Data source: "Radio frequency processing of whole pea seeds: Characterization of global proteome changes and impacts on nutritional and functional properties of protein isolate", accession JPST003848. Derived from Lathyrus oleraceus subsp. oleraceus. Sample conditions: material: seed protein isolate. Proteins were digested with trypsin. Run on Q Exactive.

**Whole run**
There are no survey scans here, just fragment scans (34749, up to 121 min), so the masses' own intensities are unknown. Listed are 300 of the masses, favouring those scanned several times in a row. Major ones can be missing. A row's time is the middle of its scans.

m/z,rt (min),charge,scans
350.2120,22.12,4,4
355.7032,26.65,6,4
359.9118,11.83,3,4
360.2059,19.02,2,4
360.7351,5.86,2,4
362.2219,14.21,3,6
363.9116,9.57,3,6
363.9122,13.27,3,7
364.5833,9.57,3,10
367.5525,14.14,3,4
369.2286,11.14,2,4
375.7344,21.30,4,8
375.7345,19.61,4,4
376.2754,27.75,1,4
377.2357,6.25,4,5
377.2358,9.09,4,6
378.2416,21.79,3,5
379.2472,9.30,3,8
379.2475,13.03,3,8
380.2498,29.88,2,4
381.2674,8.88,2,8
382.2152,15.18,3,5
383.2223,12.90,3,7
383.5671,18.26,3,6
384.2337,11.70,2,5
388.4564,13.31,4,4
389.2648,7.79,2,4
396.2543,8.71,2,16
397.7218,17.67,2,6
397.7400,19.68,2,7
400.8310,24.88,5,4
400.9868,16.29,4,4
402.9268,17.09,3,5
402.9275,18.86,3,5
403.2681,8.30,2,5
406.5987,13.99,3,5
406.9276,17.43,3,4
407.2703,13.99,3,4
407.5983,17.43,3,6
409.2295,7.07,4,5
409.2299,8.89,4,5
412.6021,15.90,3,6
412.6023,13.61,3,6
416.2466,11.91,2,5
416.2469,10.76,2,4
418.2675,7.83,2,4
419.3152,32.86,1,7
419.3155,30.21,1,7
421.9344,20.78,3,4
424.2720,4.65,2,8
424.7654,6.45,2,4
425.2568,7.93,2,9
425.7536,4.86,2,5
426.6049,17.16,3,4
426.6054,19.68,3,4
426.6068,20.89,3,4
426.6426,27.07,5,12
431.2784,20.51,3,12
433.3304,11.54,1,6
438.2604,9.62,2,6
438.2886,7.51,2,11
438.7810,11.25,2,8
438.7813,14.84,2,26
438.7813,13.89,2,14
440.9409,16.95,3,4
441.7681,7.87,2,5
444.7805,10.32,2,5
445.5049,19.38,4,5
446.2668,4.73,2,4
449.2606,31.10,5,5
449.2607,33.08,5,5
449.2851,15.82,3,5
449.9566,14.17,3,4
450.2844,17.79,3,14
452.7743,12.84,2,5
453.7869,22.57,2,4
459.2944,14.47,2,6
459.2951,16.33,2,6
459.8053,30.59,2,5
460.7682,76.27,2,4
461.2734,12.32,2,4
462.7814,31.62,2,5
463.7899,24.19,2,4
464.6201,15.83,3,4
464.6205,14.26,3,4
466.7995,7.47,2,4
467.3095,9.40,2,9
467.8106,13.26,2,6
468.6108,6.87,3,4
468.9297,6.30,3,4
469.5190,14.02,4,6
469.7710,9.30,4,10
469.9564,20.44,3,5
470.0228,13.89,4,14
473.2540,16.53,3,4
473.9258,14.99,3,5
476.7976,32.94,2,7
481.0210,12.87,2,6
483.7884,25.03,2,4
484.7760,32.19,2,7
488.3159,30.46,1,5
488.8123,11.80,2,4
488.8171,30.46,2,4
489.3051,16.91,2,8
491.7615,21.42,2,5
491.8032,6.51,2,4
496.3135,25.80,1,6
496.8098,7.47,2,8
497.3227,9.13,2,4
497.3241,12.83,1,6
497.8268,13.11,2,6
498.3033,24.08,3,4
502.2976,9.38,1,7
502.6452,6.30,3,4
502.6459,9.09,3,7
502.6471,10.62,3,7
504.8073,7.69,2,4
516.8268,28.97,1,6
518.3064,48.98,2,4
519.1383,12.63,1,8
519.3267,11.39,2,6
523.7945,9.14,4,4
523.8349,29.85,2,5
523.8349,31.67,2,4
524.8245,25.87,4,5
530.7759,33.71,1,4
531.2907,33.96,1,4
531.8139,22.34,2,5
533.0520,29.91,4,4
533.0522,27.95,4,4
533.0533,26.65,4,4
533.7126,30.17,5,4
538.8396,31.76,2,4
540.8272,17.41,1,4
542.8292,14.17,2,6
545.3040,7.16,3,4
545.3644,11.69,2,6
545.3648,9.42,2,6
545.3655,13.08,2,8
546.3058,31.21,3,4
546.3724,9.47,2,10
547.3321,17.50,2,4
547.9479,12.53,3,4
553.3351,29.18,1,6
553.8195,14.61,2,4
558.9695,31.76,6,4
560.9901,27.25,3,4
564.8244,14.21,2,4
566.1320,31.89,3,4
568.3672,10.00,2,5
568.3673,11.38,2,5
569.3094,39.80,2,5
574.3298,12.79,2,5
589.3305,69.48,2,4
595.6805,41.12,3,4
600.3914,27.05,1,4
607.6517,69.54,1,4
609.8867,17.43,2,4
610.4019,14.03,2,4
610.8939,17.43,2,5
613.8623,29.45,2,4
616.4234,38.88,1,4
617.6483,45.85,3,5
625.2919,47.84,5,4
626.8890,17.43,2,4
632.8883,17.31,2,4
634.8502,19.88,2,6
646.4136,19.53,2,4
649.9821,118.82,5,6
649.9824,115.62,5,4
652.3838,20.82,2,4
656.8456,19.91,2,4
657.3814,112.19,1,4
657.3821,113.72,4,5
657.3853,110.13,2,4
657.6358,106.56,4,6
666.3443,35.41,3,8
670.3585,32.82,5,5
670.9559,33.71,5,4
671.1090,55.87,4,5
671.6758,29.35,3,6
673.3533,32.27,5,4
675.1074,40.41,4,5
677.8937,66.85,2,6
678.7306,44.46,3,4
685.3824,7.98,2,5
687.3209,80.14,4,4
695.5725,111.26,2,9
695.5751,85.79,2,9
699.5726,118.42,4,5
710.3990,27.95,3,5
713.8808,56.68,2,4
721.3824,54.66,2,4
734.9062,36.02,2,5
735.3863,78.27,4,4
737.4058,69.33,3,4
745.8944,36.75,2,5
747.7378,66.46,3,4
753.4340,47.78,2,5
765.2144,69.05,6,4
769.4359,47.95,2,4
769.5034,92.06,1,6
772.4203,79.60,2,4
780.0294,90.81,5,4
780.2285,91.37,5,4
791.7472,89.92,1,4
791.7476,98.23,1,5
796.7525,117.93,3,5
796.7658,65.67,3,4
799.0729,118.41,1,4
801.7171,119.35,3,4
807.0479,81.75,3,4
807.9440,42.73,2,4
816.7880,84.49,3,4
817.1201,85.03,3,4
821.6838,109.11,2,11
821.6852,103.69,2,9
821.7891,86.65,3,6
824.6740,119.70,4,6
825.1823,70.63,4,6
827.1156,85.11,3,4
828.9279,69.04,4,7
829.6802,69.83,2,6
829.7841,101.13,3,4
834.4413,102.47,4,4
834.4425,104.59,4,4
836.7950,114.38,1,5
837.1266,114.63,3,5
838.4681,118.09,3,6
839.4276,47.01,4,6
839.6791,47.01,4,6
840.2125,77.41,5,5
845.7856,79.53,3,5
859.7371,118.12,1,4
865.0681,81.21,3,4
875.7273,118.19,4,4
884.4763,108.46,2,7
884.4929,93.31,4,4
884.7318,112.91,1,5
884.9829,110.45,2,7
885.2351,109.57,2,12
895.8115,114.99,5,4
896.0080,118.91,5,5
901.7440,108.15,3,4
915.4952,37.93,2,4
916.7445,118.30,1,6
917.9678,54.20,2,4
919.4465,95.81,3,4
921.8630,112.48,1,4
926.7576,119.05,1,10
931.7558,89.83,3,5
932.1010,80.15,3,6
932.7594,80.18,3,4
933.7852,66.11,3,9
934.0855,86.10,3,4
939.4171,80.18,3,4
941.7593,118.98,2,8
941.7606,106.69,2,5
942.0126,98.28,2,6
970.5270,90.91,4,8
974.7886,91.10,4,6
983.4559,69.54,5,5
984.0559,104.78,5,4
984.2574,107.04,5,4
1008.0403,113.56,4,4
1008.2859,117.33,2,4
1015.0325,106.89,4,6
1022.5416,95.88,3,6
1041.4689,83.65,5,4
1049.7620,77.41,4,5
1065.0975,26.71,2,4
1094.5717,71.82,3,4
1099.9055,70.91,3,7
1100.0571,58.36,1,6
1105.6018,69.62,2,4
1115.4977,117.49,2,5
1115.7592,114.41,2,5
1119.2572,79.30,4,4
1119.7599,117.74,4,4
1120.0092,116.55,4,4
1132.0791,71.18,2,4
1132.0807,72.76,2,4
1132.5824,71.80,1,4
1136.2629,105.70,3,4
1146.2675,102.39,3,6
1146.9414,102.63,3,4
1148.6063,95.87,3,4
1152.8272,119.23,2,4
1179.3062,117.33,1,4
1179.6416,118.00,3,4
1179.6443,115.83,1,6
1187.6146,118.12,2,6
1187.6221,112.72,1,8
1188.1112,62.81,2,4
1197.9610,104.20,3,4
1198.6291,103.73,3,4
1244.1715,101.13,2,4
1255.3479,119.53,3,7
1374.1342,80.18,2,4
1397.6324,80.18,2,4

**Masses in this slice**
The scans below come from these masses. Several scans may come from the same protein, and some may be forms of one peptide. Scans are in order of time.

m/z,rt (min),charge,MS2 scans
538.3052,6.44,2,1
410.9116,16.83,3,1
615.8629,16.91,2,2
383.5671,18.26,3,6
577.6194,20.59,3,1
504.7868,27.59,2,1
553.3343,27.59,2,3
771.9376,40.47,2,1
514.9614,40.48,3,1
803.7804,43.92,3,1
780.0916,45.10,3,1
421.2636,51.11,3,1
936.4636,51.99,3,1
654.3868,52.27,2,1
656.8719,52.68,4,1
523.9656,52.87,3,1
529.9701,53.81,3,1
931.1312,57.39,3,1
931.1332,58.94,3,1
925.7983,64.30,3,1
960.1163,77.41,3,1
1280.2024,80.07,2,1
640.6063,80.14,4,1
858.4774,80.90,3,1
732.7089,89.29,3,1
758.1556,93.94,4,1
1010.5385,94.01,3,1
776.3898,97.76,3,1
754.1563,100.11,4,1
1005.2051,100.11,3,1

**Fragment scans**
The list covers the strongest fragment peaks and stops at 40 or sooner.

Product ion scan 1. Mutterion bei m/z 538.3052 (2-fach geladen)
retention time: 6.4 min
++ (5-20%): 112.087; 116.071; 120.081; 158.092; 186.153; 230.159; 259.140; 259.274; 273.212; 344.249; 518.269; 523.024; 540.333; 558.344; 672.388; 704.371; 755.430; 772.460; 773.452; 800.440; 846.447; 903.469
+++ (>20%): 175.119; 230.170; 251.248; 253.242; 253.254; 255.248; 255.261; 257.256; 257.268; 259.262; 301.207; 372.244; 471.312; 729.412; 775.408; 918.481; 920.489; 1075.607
Assigned peaks:
112.09: Imm-R-NH3
158.09: y1-NH3
175.12: y1
230.17: tag ion
259.14: y2-NH3
273.21: a1
301.21: b1
344.25: a2
372.24: b2
471.31: b3
518.27: y5
540.33: b4-H2O
558.34: b4
672.39: b5
704.37: y7
729.41: b6
775.41: y8
800.44: b7
1075.61: p
Call: [TMT6plex]-AAVSNGATR (secure, 99%)

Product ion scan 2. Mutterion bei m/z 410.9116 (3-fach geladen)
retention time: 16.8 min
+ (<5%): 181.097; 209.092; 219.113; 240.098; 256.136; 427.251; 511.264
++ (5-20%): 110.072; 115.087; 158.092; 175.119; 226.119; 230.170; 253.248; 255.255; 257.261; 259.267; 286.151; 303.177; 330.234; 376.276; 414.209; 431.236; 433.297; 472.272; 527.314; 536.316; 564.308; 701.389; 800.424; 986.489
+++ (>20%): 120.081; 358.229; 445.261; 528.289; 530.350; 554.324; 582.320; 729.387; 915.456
Assigned peaks:
230.17: tag ion
330.23: a1
358.23: b1
376.28: y1
433.30: y2
472.27: b2
530.35: y3
Call: [TMT6plex]-QNTQPGK[TMT6plex] (probable, 90%)
Probable second peptide in the scan: [TMT6plex]-QSHFADAQPQQR [z=4] - y1 175.12, y2 303.18, y3 431.24, b2 445.26, y4 528.29, b3 582.32, b4 729.39, b5 800.42, b6 915.46, b7 986.49

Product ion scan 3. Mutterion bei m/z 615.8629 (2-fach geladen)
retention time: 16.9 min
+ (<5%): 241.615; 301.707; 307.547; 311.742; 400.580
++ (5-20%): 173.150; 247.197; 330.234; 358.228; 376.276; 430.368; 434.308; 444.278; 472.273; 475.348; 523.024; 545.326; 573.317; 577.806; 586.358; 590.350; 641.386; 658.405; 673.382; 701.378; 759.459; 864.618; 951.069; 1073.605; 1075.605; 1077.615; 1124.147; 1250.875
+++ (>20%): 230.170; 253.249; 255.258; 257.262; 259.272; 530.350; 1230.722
The same neutral mass as scan 2, in a different charge state and at about the same time. Recurring here: that scan's b1, b2, y1 and y3.
Assigned peaks:
230.17: tag ion
330.23: a1
358.23: b1
376.28: y1
444.28: a2
472.27: b2
530.35: y3
545.33: a3
573.32: b3
641.39: y4-NH3
658.41: y4
673.38: a4
701.38: b4
759.46: y5
1230.72: p
Call: [TMT6plex]-QNTQPGK[TMT6plex] (secure, 99%)

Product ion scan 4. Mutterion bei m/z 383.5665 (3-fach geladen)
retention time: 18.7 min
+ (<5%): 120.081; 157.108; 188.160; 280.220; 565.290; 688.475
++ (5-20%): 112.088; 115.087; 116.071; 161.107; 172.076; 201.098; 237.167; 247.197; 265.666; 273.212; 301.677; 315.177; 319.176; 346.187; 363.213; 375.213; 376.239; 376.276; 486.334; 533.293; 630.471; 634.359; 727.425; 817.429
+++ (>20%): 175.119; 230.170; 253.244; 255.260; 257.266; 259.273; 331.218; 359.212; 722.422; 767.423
Assigned peaks: none made
Call: no peptide assigned

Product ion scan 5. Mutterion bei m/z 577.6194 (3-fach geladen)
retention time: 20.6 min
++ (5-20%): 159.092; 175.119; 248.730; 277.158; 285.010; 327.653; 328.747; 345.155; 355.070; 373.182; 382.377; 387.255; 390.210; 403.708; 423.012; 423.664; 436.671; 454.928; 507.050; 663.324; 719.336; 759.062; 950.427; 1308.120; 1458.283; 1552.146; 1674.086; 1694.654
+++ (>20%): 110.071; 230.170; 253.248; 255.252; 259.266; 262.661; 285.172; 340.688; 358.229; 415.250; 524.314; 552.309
Assigned peaks:
110.07: Imm-H
159.09: Imm-W
175.12: y1
230.17: tag ion
340.69: b5++
345.16: WGT internal
358.23: b2
373.18: y4-NH3
387.26: a3
390.21: y4
415.25: b3
524.31: a4
552.31: b4
663.32: y6
950.43: y9
Call: [TMT6plex]-GAGHQTSAESWGTGR (secure, 99%)

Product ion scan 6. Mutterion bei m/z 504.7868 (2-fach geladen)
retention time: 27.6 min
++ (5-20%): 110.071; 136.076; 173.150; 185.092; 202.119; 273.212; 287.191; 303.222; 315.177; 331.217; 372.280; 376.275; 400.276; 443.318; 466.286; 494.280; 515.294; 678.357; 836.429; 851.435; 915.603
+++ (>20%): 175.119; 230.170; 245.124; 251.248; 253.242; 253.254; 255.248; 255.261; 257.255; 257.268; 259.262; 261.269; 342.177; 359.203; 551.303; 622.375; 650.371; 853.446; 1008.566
Assigned peaks:
136.08: Imm-Y
175.12: y1
230.17: tag ion
245.12: y2-NH3
303.22: a1
331.22: b1
342.18: y3-NH3
359.20: y3
466.29: a2
494.28: b2
515.29: y5
551.30: b3
622.38: a4
650.37: b4
678.36: y6
1008.57: p
Call: [TMT6plex]-TYGVPSR (secure, 99%)

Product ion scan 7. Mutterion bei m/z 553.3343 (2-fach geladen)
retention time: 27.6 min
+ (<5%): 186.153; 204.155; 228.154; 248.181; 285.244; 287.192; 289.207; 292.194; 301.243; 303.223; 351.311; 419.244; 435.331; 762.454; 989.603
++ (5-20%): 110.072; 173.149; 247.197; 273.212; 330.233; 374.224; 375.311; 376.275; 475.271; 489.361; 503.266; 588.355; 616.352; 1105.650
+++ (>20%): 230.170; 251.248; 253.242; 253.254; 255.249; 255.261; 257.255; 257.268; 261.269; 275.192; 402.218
Assigned peaks: none made
Call: not identified

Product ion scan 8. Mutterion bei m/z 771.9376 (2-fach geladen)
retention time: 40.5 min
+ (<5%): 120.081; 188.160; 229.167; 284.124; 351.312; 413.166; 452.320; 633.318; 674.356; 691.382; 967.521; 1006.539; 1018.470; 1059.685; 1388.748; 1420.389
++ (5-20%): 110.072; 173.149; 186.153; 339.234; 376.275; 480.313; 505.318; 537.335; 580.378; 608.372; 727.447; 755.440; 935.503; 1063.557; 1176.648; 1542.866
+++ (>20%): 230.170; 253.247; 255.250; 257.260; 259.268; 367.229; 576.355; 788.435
Assigned peaks:
110.07: Imm-H
120.08: Imm-F
230.17: tag ion
284.12: PDA internal
339.23: a1
367.23: b1
376.28: y1
413.17: PDAE internal
452.32: a2
480.31: b2
505.32: y2
537.34: b3
576.36: y3
580.38: a4
608.37: b4
674.36: y4-NH3
691.38: y4
727.45: a5
755.44: b5
788.44: y5
935.50: y6
967.52: b7
1006.54: y7
1063.56: y8
1176.65: y9
1542.87: p
Call: [TMT6plex]-HIGAFPDAEK[TMT6plex] (secure, 99%)

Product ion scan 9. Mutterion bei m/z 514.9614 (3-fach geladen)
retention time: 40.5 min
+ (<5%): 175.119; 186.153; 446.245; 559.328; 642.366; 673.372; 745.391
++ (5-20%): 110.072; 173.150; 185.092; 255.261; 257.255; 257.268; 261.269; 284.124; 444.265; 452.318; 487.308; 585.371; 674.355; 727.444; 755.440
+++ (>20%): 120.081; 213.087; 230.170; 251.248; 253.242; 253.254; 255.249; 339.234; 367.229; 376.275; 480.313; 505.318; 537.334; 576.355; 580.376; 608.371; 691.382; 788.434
Same neutral mass as scan 8, in a different charge state and at about the same time. The peaks in common include that scan's b3, b4, b5, y1, y2, y3, y4 and y5.
Assigned peaks:
110.07: Imm-H
120.08: Imm-F
185.09: PD-CO internal
213.09: PD internal
230.17: tag ion
284.12: PDA internal
339.23: a1
367.23: b1
376.28: y1
452.32: a2
480.31: b2
487.31: y2-H2O
505.32: y2
537.33: b3
559.33: y3-NH3
576.36: y3
580.38: a4
608.37: b4
673.37: y4-H2O
674.36: y4-NH3
691.38: y4
727.44: a5
755.44: b5
788.43: y5
Call: [TMT6plex]-HIGAFPDAEK[TMT6plex] (secure, 99%)

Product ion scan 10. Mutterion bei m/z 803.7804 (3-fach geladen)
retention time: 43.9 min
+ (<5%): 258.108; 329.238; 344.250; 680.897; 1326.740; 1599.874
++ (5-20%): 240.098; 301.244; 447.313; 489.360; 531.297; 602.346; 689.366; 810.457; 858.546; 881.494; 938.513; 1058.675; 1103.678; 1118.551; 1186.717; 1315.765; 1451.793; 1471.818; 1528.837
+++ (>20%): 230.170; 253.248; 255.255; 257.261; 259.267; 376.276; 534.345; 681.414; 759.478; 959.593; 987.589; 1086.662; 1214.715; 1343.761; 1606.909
Assigned peaks:
230.17: tag ion
240.10: QE-H2O internal
258.11: QE internal
376.28: y1
447.31: y2
534.35: y3
681.41: y4
759.48: b3
810.46: y5
858.55: b4
881.49: y6
938.51: y7
959.59: a5
987.59: b5
1086.66: b6
1186.72: a7
1214.72: b7
1315.77: a8
1326.74: b8-NH3
1343.76: b8
1471.82: b9
1528.84: b10
1599.87: b11
Call: [TMT6plex]-GK[TMT6plex]DVEVQEQGAEFSAK[TMT6plex] (secure, 99%)

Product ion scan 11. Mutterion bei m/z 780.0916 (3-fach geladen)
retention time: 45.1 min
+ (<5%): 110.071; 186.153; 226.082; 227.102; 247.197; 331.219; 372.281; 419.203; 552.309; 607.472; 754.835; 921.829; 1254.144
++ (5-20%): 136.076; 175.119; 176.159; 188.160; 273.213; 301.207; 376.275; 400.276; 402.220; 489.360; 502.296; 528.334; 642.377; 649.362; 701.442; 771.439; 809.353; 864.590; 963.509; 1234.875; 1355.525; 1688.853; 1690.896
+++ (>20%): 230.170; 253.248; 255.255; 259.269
Assigned peaks:
136.08: Imm-Y
230.17: tag ion
273.21: a1
301.21: b1
372.28: a2
376.28: y1
400.28: b2
489.36: y2
502.30: y6-NH3++
528.33: b3
642.38: b4
649.36: y8++
701.44: y4
Call: [TMT6plex]-AVQNQVGDNYYRPDLK[TMT6plex] (secure, 99%)

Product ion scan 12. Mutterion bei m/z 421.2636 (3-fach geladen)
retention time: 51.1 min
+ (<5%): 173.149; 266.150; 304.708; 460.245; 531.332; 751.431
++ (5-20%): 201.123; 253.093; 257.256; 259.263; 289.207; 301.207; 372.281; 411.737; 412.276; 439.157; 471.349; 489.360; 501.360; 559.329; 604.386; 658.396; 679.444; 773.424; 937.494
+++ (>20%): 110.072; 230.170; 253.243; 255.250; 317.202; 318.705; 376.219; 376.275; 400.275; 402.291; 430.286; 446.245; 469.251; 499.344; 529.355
Assigned peaks:
230.17: tag ion
289.21: a1
317.20: b1
376.28: y1
402.29: a2
412.28: b2-H2O
430.29: b2
471.35: y2-H2O
489.36: y2
501.36: a3
529.36: b3
604.39: y3
658.40: b4
773.42: b5
Call: [TMT6plex]-SIVEDLK[TMT6plex] (secure, 98%)

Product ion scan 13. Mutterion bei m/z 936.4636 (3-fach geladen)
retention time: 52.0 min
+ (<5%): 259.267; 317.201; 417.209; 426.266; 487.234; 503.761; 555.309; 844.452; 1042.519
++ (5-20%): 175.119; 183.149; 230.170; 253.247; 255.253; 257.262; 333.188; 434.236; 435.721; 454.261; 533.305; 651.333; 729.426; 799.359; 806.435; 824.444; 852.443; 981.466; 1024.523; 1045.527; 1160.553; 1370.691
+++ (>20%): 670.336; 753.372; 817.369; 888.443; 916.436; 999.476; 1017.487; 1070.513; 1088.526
Assigned peaks:
175.12: y1
230.17: tag ion
317.20: b1
333.19: y3
417.21: y4-NH3
426.27: a2
434.24: y4
454.26: b2
533.31: y5
555.31: b3
670.34: b4
729.43: y7-CH4SO
753.37: b5-CH4SO
799.36: b5-H2O
817.37: b5
844.45: y8-CH4SO
852.44: b6-CH4SO
888.44: a6
916.44: b6
999.48: b7-H2O
1017.49: b7
1024.52: b8-CH4SO
1045.53: y10-CH4SO
1070.51: b8-H2O
1088.53: b8
1160.55: y11-CH4SO
1370.69: y13-CH4SO
Call: [TMT6plex]-SHTDM[Oxidation]VTAIATPIDNSDM[Oxidation]IVTASR (secure, 99%)

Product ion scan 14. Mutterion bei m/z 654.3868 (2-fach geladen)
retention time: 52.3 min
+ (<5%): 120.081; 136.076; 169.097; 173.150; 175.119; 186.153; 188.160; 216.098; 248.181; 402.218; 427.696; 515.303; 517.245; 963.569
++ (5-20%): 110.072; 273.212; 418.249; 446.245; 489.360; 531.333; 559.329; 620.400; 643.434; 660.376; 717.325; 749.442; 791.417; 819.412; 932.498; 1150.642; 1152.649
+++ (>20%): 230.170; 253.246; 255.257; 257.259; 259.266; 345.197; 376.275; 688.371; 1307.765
Assigned peaks:
230.17: tag ion
345.20: b1
376.28: y1
418.25: a2
446.25: b2
489.36: y2
531.33: a3
559.33: b3
620.40: y3
660.38: a4
688.37: b4
749.44: y4
791.42: a5
819.41: b5
932.50: b6
963.57: y6
1307.77: p
Call: [TMT6plex]-DTLEMIK[TMT6plex] (secure, 99%)

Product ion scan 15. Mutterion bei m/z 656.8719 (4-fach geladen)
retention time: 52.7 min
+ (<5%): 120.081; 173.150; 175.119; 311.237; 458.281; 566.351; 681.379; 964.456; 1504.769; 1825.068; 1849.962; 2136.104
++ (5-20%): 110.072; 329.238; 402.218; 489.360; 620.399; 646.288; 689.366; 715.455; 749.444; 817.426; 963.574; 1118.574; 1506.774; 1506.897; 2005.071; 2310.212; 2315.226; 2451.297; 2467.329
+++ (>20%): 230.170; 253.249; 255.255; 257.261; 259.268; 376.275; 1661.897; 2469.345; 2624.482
Compared with scan 14, this peptide measures about 1316.70 Da heavier. Recurring here: scan 14's y1, y2, y3, y4 and y6. Moved by the same mass: that scan's b1 to 1661.90 (b9 here), b4 to 2005.07 (b12 here), b5 to 2136.10 (b13 here).
Assigned peaks:
230.17: tag ion
376.28: y1
402.22: b2
489.36: y2
620.40: y3
646.29: b4
749.44: y4
963.57: y6
1118.57: b6
1506.90: y9
1661.90: b9
2005.07: b12
2136.10: b13
Call: [TMT6plex]-GDEDK[TMT6plex]DAK[TMT6plex]DTLEMIK[TMT6plex] (secure, 99%)

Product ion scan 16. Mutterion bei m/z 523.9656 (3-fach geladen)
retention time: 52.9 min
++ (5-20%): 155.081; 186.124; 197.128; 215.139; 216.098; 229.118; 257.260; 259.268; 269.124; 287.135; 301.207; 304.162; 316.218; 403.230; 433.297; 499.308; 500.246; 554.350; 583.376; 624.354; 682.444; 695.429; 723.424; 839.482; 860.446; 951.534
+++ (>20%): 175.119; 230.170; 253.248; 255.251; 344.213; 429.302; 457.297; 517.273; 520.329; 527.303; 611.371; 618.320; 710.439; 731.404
Assigned peaks:
155.08: PG internal
175.12: y1
197.13: IT-H2O internal
215.14: IT internal
216.10: TN internal
229.12: VE internal
230.17: tag ion
287.14: y2-NH3
304.16: y2
316.22: a1
344.21: b1
403.23: y3
429.30: a2
457.30: b2
500.25: y4-NH3
517.27: y4
554.35: b3
583.38: a4
611.37: b4
618.32: y5
682.44: a5
710.44: b5
731.40: y6
839.48: b6
860.45: y7
Call: [TMT6plex]-NIPGVEITNVER (secure, 99%)

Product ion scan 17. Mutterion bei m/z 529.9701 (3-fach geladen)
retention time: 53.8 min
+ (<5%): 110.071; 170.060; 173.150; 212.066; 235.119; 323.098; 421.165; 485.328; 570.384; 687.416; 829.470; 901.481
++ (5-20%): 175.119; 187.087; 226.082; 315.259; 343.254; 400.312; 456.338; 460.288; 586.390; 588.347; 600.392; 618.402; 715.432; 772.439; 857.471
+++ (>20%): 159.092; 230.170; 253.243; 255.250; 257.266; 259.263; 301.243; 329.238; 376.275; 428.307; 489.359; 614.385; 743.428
Assigned peaks:
175.12: y1
230.17: tag ion
315.26: a1
343.25: b1
456.34: b2
460.29: y4
570.38: b3
588.35: y5
687.42: y6
772.44: b5
901.48: b6
Call: [TMT6plex]-IINSDEVQSVVR (probable, 90%)

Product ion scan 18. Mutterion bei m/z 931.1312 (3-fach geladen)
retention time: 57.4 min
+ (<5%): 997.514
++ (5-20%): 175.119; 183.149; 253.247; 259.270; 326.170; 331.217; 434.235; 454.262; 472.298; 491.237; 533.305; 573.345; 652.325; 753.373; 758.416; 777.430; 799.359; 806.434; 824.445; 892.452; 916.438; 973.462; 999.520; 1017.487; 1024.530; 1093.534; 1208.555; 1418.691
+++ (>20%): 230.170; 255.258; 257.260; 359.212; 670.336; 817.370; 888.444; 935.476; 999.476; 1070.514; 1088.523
Against scan 13, this peptide measures about 16.00 Da lighter. Recurring here: scan 13's b4, b5, b6, b7, b8, y1, y4 and y5.
Assigned peaks:
175.12: y1
230.17: tag ion
326.17: PID internal
434.24: y4
454.26: b2
533.31: y5
652.33: b4-H2O
670.34: b4
753.37: b5-CH4SO
777.43: y7
799.36: b5-H2O
817.37: b5
888.44: a6
892.45: y8
916.44: b6
999.48: b7-H2O
1017.49: b7
1024.53: b8-CH4SO
1070.51: b8-H2O
1088.52: b8
1093.53: y10
1208.56: y11
1418.69: y13
Call: [TMT6plex]-SHTDM[Oxidation]VTAIATPIDNSDMIVTASR (secure, 99%)

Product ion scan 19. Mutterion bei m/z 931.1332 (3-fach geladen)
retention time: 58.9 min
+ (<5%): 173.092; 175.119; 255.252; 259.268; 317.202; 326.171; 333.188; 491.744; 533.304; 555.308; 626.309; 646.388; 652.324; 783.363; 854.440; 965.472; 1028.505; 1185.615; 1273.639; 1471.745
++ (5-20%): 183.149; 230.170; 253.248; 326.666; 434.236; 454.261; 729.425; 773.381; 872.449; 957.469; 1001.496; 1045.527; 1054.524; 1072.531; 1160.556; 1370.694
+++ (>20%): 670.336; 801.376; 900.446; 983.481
Same precursor as scan 18, but 2 min later. A modification may sit on another residue here, which would move the fragments between the two sites. Shared peaks include scan 18's b2, b4, y1, y4 and y5.
Assigned peaks:
173.09: TA internal
175.12: y1
230.17: tag ion
317.20: b1
326.17: PID internal
326.67: b4-H2O++
333.19: y3
434.24: y4
454.26: b2
533.30: y5
555.31: b3
646.39: y6
652.32: b4-H2O
670.34: b4
729.43: y7-CH4SO
773.38: a5
783.36: b5-H2O
801.38: b5
872.45: a6
900.45: b6
983.48: b7-H2O
1001.50: b7
1045.53: y10-CH4SO
1054.52: b8-H2O
1072.53: b8
1160.56: y22-H2O++
1185.62: b9
1273.64: y12-CH4SO
1370.69: y13-CH4SO
1471.75: y14-CH4SO
Call: [TMT6plex]-SHTDMVTAIATPIDNSDM[Oxidation]IVTASR (secure, 99%)

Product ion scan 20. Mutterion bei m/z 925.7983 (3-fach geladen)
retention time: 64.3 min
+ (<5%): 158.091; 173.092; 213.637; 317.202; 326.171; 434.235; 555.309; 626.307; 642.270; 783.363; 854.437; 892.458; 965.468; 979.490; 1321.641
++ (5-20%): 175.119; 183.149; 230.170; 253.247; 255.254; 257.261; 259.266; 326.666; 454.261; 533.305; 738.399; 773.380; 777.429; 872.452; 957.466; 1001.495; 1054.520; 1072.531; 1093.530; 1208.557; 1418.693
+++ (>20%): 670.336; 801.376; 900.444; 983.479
Relative to scan 18, the neutral mass is about 16.00 Da lighter. The peaks in common include scan 18's y1, y4, y5, y7, y8, y10, y11 and y13. Shifted by that mass: that scan's b5 to 801.38, b6 to 900.44, b7 to 1001.50, b8 to 1072.53.
Assigned peaks:
158.09: y1-NH3
173.09: TA internal
175.12: y1
230.17: tag ion
317.20: b1
326.17: PID internal
326.67: b4-H2O++
434.24: y4
454.26: b2
533.31: y5
555.31: b3
642.27: PIDNSD internal
670.34: b4
773.38: a5
777.43: y7
783.36: b5-H2O
801.38: b5
872.45: a6
892.46: y8
900.44: b6
979.49: y9
983.48: b7-H2O
1001.50: b7
1054.52: b8-H2O
1072.53: b8
1093.53: y10
1208.56: y11
1321.64: y12
1418.69: y13
Call: [TMT6plex]-SHTDMVTAIATPIDNSDMIVTASR (secure, 99%)

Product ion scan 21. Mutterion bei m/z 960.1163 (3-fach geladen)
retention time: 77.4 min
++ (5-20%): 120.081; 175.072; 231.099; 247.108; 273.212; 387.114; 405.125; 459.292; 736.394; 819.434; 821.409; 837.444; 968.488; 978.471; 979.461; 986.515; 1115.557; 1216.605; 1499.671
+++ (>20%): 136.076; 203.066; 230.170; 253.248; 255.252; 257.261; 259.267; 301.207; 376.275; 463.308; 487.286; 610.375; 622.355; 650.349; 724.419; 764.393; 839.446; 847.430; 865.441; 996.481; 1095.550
Assigned peaks:
120.08: Imm-F
136.08: Imm-Y
175.07: SD-CO internal
203.07: SD internal
230.17: tag ion
231.10: TE internal
273.21: a1
301.21: b1
376.28: y1
405.13: SDSD internal
459.29: a2
463.31: y2
487.29: b2
610.38: y3
622.36: a3
650.35: b3
724.42: y4
736.39: a4
764.39: b4
837.44: a5
839.45: y5
847.43: b5-H2O
865.44: b5
968.49: a6
978.47: b6-H2O
979.46: b6-NH3
986.52: y6
996.48: b6
1095.55: b7
1115.56: y7
1216.61: y8
1499.67: b11
Call: [TMT6plex]-AWYNTMVSDSDYTEFDNFSK[TMT6plex] (secure, 99%)

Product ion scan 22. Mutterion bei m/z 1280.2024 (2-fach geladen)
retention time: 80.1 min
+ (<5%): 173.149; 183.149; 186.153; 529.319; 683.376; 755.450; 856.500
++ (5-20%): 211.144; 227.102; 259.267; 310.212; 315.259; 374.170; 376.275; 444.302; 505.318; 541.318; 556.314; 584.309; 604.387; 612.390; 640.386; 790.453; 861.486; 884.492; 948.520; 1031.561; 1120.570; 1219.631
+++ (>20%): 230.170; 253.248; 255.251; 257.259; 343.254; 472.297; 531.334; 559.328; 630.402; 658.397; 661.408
Assigned peaks:
183.15: PL-CO internal
211.14: PL internal
227.10: PE internal
230.17: tag ion
310.21: PLV internal
315.26: a1
343.25: b1
374.17: PEF internal
376.28: y1
444.30: a2
472.30: b2
505.32: y2
531.33: a3
541.32: b3-H2O
559.33: b3
584.31: PEFPL internal
604.39: y3
630.40: a4
640.39: b4-H2O
658.40: b4
661.41: y4
683.38: PEFPLV internal
755.45: b5
790.45: y5
856.50: a6
861.49: y6
884.49: b6
948.52: y7
1031.56: b7
1120.57: y9
1219.63: y10
Call: [TMT6plex]-IESVPEFPLVVGDSAEGVEK[TMT6plex] (secure, 99%)

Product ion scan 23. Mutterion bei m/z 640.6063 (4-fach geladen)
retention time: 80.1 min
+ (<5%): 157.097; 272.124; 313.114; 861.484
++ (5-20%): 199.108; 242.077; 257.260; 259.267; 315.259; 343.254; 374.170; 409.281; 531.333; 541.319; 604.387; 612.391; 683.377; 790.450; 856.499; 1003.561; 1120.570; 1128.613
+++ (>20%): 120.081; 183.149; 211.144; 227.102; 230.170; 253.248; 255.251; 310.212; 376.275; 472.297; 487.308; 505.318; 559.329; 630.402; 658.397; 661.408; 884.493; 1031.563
Same neutral mass as scan 22, at another charge and at about the same time. Shared peaks include that scan's b7, y1, y2, y3, y4, y5, y6 and y9.
Assigned peaks:
120.08: Imm-F
157.10: VG internal
183.15: PL-CO internal
199.11: PE-CO internal
211.14: PL internal
227.10: PE internal
230.17: tag ion
272.12: VGD internal
310.21: PLV internal
315.26: a1
343.25: b1
374.17: PEF internal
376.28: y1
409.28: PLVV internal
472.30: b2
487.31: y2-H2O
505.32: y2
531.33: a3
541.32: b3-H2O
559.33: b3
604.39: y3
630.40: a4
658.40: b4
661.41: y4
683.38: PEFPLV internal
790.45: y5
856.50: a6
861.48: y6
884.49: b6
1003.56: a7
1031.56: b7
1120.57: y9
1128.61: b8
Call: [TMT6plex]-IESVPEFPLVVGDSAEGVEK[TMT6plex] (secure, 99%)

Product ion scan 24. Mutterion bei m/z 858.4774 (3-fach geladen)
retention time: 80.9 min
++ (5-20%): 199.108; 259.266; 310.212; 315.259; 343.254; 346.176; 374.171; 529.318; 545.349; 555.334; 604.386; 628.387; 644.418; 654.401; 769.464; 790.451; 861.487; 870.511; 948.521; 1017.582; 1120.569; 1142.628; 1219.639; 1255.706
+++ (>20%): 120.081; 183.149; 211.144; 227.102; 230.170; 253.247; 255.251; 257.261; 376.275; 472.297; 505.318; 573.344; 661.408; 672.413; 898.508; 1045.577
Assigned peaks:
120.08: Imm-F
183.15: PL-CO internal
199.11: PE-CO internal
211.14: PL internal
227.10: PE internal
230.17: tag ion
310.21: PLV internal
315.26: a1
343.25: b1
374.17: PEF internal
376.28: y1
472.30: b2
505.32: y2
545.35: a3
555.33: b3-H2O
573.34: b3
604.39: y3
644.42: a4
654.40: b4-H2O
661.41: y4
672.41: b4
769.46: b5
790.45: y5
861.49: y6
870.51: a6
898.51: b6
948.52: y7
1017.58: a7
1045.58: b7
1120.57: y9
1142.63: b8
1219.64: y10
1255.71: b9
Call: [TMT6plex]-IETVPEFPLVVGDSAEGVEK[TMT6plex] (secure, 99%)

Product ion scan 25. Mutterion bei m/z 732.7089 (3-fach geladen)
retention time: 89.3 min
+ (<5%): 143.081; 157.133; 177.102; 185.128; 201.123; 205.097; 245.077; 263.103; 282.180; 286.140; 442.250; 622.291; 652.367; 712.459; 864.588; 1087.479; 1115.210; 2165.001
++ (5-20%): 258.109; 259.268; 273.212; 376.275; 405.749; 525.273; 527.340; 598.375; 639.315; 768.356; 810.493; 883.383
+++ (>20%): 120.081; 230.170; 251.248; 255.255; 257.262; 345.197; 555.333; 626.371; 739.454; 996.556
Assigned peaks:
120.08: Imm-F
143.08: AA internal
157.13: LA-CO internal
177.10: GF-CO internal
185.13: LA internal
205.10: GF internal
230.17: tag ion
245.08: DE internal
258.11: AAD internal
263.10: FD internal
282.18: PLA internal
286.14: DLG internal
345.20: b1
376.28: y1
442.25: b2
525.27: y2
527.34: a3
555.33: b3
598.38: a4
622.29: y3-NH3
626.37: b4
639.32: y3
739.45: b5
768.36: y4
810.49: b6
883.38: y5
996.56: b8
1087.48: y7
Call: [+229.1629]-DPLALAADLGFDENC[+45.9877]K[+229.1629] (probable, 90%)

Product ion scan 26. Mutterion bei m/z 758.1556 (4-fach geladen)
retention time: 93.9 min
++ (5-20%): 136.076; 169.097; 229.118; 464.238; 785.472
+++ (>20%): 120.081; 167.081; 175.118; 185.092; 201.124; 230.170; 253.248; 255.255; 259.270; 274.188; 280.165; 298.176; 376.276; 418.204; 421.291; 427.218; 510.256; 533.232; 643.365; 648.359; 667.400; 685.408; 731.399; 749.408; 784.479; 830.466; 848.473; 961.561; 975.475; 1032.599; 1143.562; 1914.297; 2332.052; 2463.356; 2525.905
Assigned peaks:
167.08: PS-H2O internal
169.10: AP internal
175.12: y1
185.09: PS internal
201.12: SL internal
229.12: VE internal
230.17: tag ion
280.17: PSL-H2O internal
298.18: PSL internal
418.20: y3
427.22: PSLE internal
464.24: b2
533.23: y4
648.36: b4
685.41: b5-CH4SO
731.40: b5-H2O
749.41: b5
784.48: b6-CH4SO
830.47: b6-H2O
848.47: b6
961.56: b7
975.48: y8
1032.60: b8
1143.56: y10
Call: [TMT6plex]-M[Oxidation]SLATVIAPSLETVVEPASELLDNER (probable, 90%)

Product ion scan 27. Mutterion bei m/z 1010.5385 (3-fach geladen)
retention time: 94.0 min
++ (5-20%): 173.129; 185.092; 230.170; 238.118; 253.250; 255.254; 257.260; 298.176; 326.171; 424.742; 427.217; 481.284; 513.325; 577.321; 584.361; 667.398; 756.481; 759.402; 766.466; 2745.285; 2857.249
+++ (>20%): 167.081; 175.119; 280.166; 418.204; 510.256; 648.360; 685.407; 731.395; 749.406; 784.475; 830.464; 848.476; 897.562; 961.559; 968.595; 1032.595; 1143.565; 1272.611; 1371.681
Same neutral mass as scan 26, in a different charge state and at about the same time. The peaks in common include that scan's b4, b5, b6, b7, b8, y1, y3 and y10.
Assigned peaks:
167.08: PS-H2O internal
175.12: y1
185.09: PS internal
230.17: tag ion
280.17: PSL-H2O internal
298.18: PSL internal
326.17: VEP internal
418.20: y3
427.22: PSLE internal
513.33: b3-CH4SO
577.32: b3
584.36: b4-CH4SO
648.36: b4
685.41: b5-CH4SO
731.40: b5-H2O
749.41: b5
759.40: y6
784.48: b6-CH4SO
830.46: b6-H2O
848.48: b6
897.56: b7-CH4SO
961.56: b7
968.60: b8-CH4SO
1032.60: b8
1143.57: y10
1272.61: y11
1371.68: y12
Call: [TMT6plex]-M[Oxidation]SLATVIAPSLETVVEPASELLDNER (probable, 90%)

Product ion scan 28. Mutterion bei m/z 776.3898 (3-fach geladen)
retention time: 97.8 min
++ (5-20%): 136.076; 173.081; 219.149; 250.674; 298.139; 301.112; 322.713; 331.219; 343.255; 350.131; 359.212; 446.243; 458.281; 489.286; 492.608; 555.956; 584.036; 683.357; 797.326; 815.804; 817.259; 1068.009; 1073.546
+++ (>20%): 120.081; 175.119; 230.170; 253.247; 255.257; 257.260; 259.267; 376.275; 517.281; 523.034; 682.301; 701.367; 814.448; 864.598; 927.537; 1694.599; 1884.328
Assigned peaks:
120.08: Imm-F
175.12: y1
230.17: tag ion
298.14: y5++
331.22: a1
359.21: b1
446.24: b2
489.29: a3
517.28: b3
682.30: y6
683.36: b5-H2O
701.37: b5
797.33: y7
814.45: b6
927.54: b7
Call: [+229.1629]-ESAPSIIFVDEIDSLC[+45.9877]GTR (probable, 90%)

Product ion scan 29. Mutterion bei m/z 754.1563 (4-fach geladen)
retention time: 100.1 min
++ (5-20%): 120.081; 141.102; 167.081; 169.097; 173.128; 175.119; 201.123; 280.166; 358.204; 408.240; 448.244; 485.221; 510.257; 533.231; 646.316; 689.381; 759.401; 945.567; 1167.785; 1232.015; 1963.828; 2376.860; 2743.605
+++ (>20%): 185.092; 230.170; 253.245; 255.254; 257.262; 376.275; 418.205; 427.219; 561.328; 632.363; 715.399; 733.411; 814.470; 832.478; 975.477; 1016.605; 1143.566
Against scan 26, this peptide measures about 16.00 Da lighter. The peaks in common include scan 26's y1, y3, y4, y8 and y10. Moved by the same mass: scan 26's b2 to 448.24, b4 to 632.36, b5 to 733.41, b6 to 832.48, b7 to 945.57.
Assigned peaks:
141.10: AP-CO internal
167.08: PS-H2O internal
169.10: AP internal
173.13: SL-CO internal
175.12: y1
185.09: PS internal
201.12: SL internal
230.17: tag ion
418.21: y3
427.22: PSLE internal
448.24: b2
533.23: y4
561.33: b3
632.36: b4
646.32: y5
715.40: b5-H2O
733.41: b5
759.40: y6
814.47: b6-H2O
832.48: b6
945.57: b7
975.48: y8
1016.61: b8
1143.57: y10
Call: [TMT6plex]-MSLATVIAPSLETVVEPASELLDNER (secure, 99%)

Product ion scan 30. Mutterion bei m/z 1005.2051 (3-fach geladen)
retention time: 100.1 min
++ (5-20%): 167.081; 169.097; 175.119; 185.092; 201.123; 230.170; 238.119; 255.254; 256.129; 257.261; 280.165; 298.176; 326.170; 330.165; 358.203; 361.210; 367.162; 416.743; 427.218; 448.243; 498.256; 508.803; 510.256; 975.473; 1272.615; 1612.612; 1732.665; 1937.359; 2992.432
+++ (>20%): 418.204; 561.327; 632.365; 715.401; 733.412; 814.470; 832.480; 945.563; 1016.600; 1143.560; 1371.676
Same neutral mass as scan 29, in a different charge state and at about the same time. Recurring here: scan 29's b5, b6, b7, b8, y1, y3, y8 and y10.
Assigned peaks:
167.08: PS-H2O internal
169.10: AP internal
175.12: y1
185.09: PS internal
201.12: SL internal
230.17: tag ion
238.12: APS-H2O internal
256.13: APS internal
280.17: PSL-H2O internal
298.18: PSL internal
326.17: VEP internal
330.17: SLE internal
361.21: b1
418.20: y3
427.22: PSLE internal
448.24: b2
498.26: PASEL internal
561.33: b3
632.37: b4
715.40: b5-H2O
733.41: b5
814.47: b6-H2O
832.48: b6
945.56: b7
975.47: y8
1016.60: b8
1143.56: y10
1272.62: y11
1371.68: y12
Call: [TMT6plex]-MSLATVIAPSLETVVEPASELLDNER (secure, 99%)

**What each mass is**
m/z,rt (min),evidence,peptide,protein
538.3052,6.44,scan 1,[TMT6plex]-AAVSNGATR,Fe2OG dioxygenase domain-containing protein (A0A9D4VLA9)
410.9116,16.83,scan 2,[TMT6plex]-QNTQPGK[TMT6plex],Glucose and ribitol dehydrogenase (A0A9D5A5M3)
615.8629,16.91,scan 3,[TMT6plex]-QNTQPGK[TMT6plex],Glucose and ribitol dehydrogenase (A0A9D5A5M3)
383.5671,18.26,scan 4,unassigned,-
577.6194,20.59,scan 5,[TMT6plex]-GAGHQTSAESWGTGR,a variant or close relative of 60S ribosomal protein L4 (A0A9D4W4E5)
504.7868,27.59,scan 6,[TMT6plex]-TYGVPSR,Guanine nucleotide-binding protein subunit beta (A0A9D4VEV3)
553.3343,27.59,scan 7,unassigned,-
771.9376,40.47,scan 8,[TMT6plex]-HIGAFPDAEK[TMT6plex],60S ribosomal protein L4 (A0A9D4W4E5)
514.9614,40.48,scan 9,[TMT6plex]-HIGAFPDAEK[TMT6plex],60S ribosomal protein L4 (A0A9D4W4E5)
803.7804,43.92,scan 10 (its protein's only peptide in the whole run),[TMT6plex]-GK[TMT6plex]DVEVQEQGAEFSAK[TMT6plex],PIP2-2 (rests on one peptide)
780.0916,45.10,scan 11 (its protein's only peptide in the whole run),[TMT6plex]-AVQNQVGDNYYRPDLK[TMT6plex],60S ribosomal protein L28-2 (A0A9D4XQ49) (rests on one peptide)
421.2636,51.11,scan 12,[TMT6plex]-SIVEDLK[TMT6plex],Guanine nucleotide-binding protein subunit beta (A0A9D4VEV3)
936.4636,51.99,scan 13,[TMT6plex]-SHTDM[Oxidation]VTAIATPIDNSDM[Oxidation]IVTASR,Guanine nucleotide-binding protein subunit beta (A0A9D4VEV3)
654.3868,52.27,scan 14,[TMT6plex]-DTLEMIK[TMT6plex],Glucose and ribitol dehydrogenase (A0A9D5A5M3)
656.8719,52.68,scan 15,[TMT6plex]-GDEDK[TMT6plex]DAK[TMT6plex]DTLEMIK[TMT6plex],Glucose and ribitol dehydrogenase (A0A9D5A5M3)
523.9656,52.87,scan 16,[TMT6plex]-NIPGVEITNVER,60S ribosomal protein L4 (A0A9D4W4E5)
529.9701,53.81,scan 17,[TMT6plex]-IINSDEVQSVVR,60S ribosomal protein L4 (A0A9D4W4E5)
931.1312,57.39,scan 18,[TMT6plex]-SHTDM[Oxidation]VTAIATPIDNSDMIVTASR,Guanine nucleotide-binding protein subunit beta (A0A9D4VEV3)
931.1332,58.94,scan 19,[TMT6plex]-SHTDMVTAIATPIDNSDM[Oxidation]IVTASR,Guanine nucleotide-binding protein subunit beta (A0A9D4VEV3)
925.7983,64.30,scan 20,[TMT6plex]-SHTDMVTAIATPIDNSDMIVTASR,Guanine nucleotide-binding protein subunit beta (A0A9D4VEV3)
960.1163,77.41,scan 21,[TMT6plex]-AWYNTMVSDSDYTEFDNFSK[TMT6plex],60S ribosomal protein L4 (A0A9D4W4E5)
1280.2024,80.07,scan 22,[TMT6plex]-IESVPEFPLVVGDSAEGVEK[TMT6plex],60S ribosomal protein L4 (A0A9D4W4E5)
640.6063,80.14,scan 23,[TMT6plex]-IESVPEFPLVVGDSAEGVEK[TMT6plex],60S ribosomal protein L4 (A0A9D4W4E5)
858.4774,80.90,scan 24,[TMT6plex]-IETVPEFPLVVGDSAEGVEK[TMT6plex],a variant or close relative of 60S ribosomal protein L4 (A0A9D4W4E5)
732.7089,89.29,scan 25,[+229.1629]-DPLALAADLGFDENC[+45.9877]K[+229.1629],Glucose and ribitol dehydrogenase (A0A9D5A5M3)
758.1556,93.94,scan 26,[TMT6plex]-M[Oxidation]SLATVIAPSLETVVEPASELLDNER,Fe2OG dioxygenase domain-containing protein (A0A9D4VLA9)
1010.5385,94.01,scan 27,[TMT6plex]-M[Oxidation]SLATVIAPSLETVVEPASELLDNER,Fe2OG dioxygenase domain-containing protein (A0A9D4VLA9)
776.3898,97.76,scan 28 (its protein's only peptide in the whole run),[+229.1629]-ESAPSIIFVDEIDSLC[+45.9877]GTR,Protein SUPPRESSOR OF K(+) TRANSPORT GROWTH DEFT 1 (A0A9D4VU57) (rests on one peptide)
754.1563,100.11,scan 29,[TMT6plex]-MSLATVIAPSLETVVEPASELLDNER,Fe2OG dioxygenase domain-containing protein (A0A9D4VLA9)
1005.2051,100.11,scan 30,[TMT6plex]-MSLATVIAPSLETVVEPASELLDNER,Fe2OG dioxygenase domain-containing protein (A0A9D4VLA9)

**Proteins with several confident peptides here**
- Scans 1, 26, 27, 29 and 30: 2 peptides of Fe2OG dioxygenase domain-containing protein (KIW84_072556, A0A9D4VLA9). These scans cover residues 299-333 of its 366 residues.
- Scans 2, 3, 14, 15 and 25: 4 peptides of Glucose and ribitol dehydrogenase (KIW84_064039, A0A9D5A5M3). These scans cover residues 117-123, 180-194 and 203-218 of its 397 residues.
- Scans 5, 8, 9, 16, 17, 21, 22, 23 and 24: 7 peptides of 60S ribosomal protein L4 (KIW84_061902, A0A9D4W4E5) or of its close relatives.
- Scans 6, 12, 13, 18, 19 and 20: 3 peptides of Guanine nucleotide-binding protein subunit beta (KIW84_070133, A0A9D4VEV3). These scans cover residues 13-36, 51-57 and 266-272 of its 324 residues.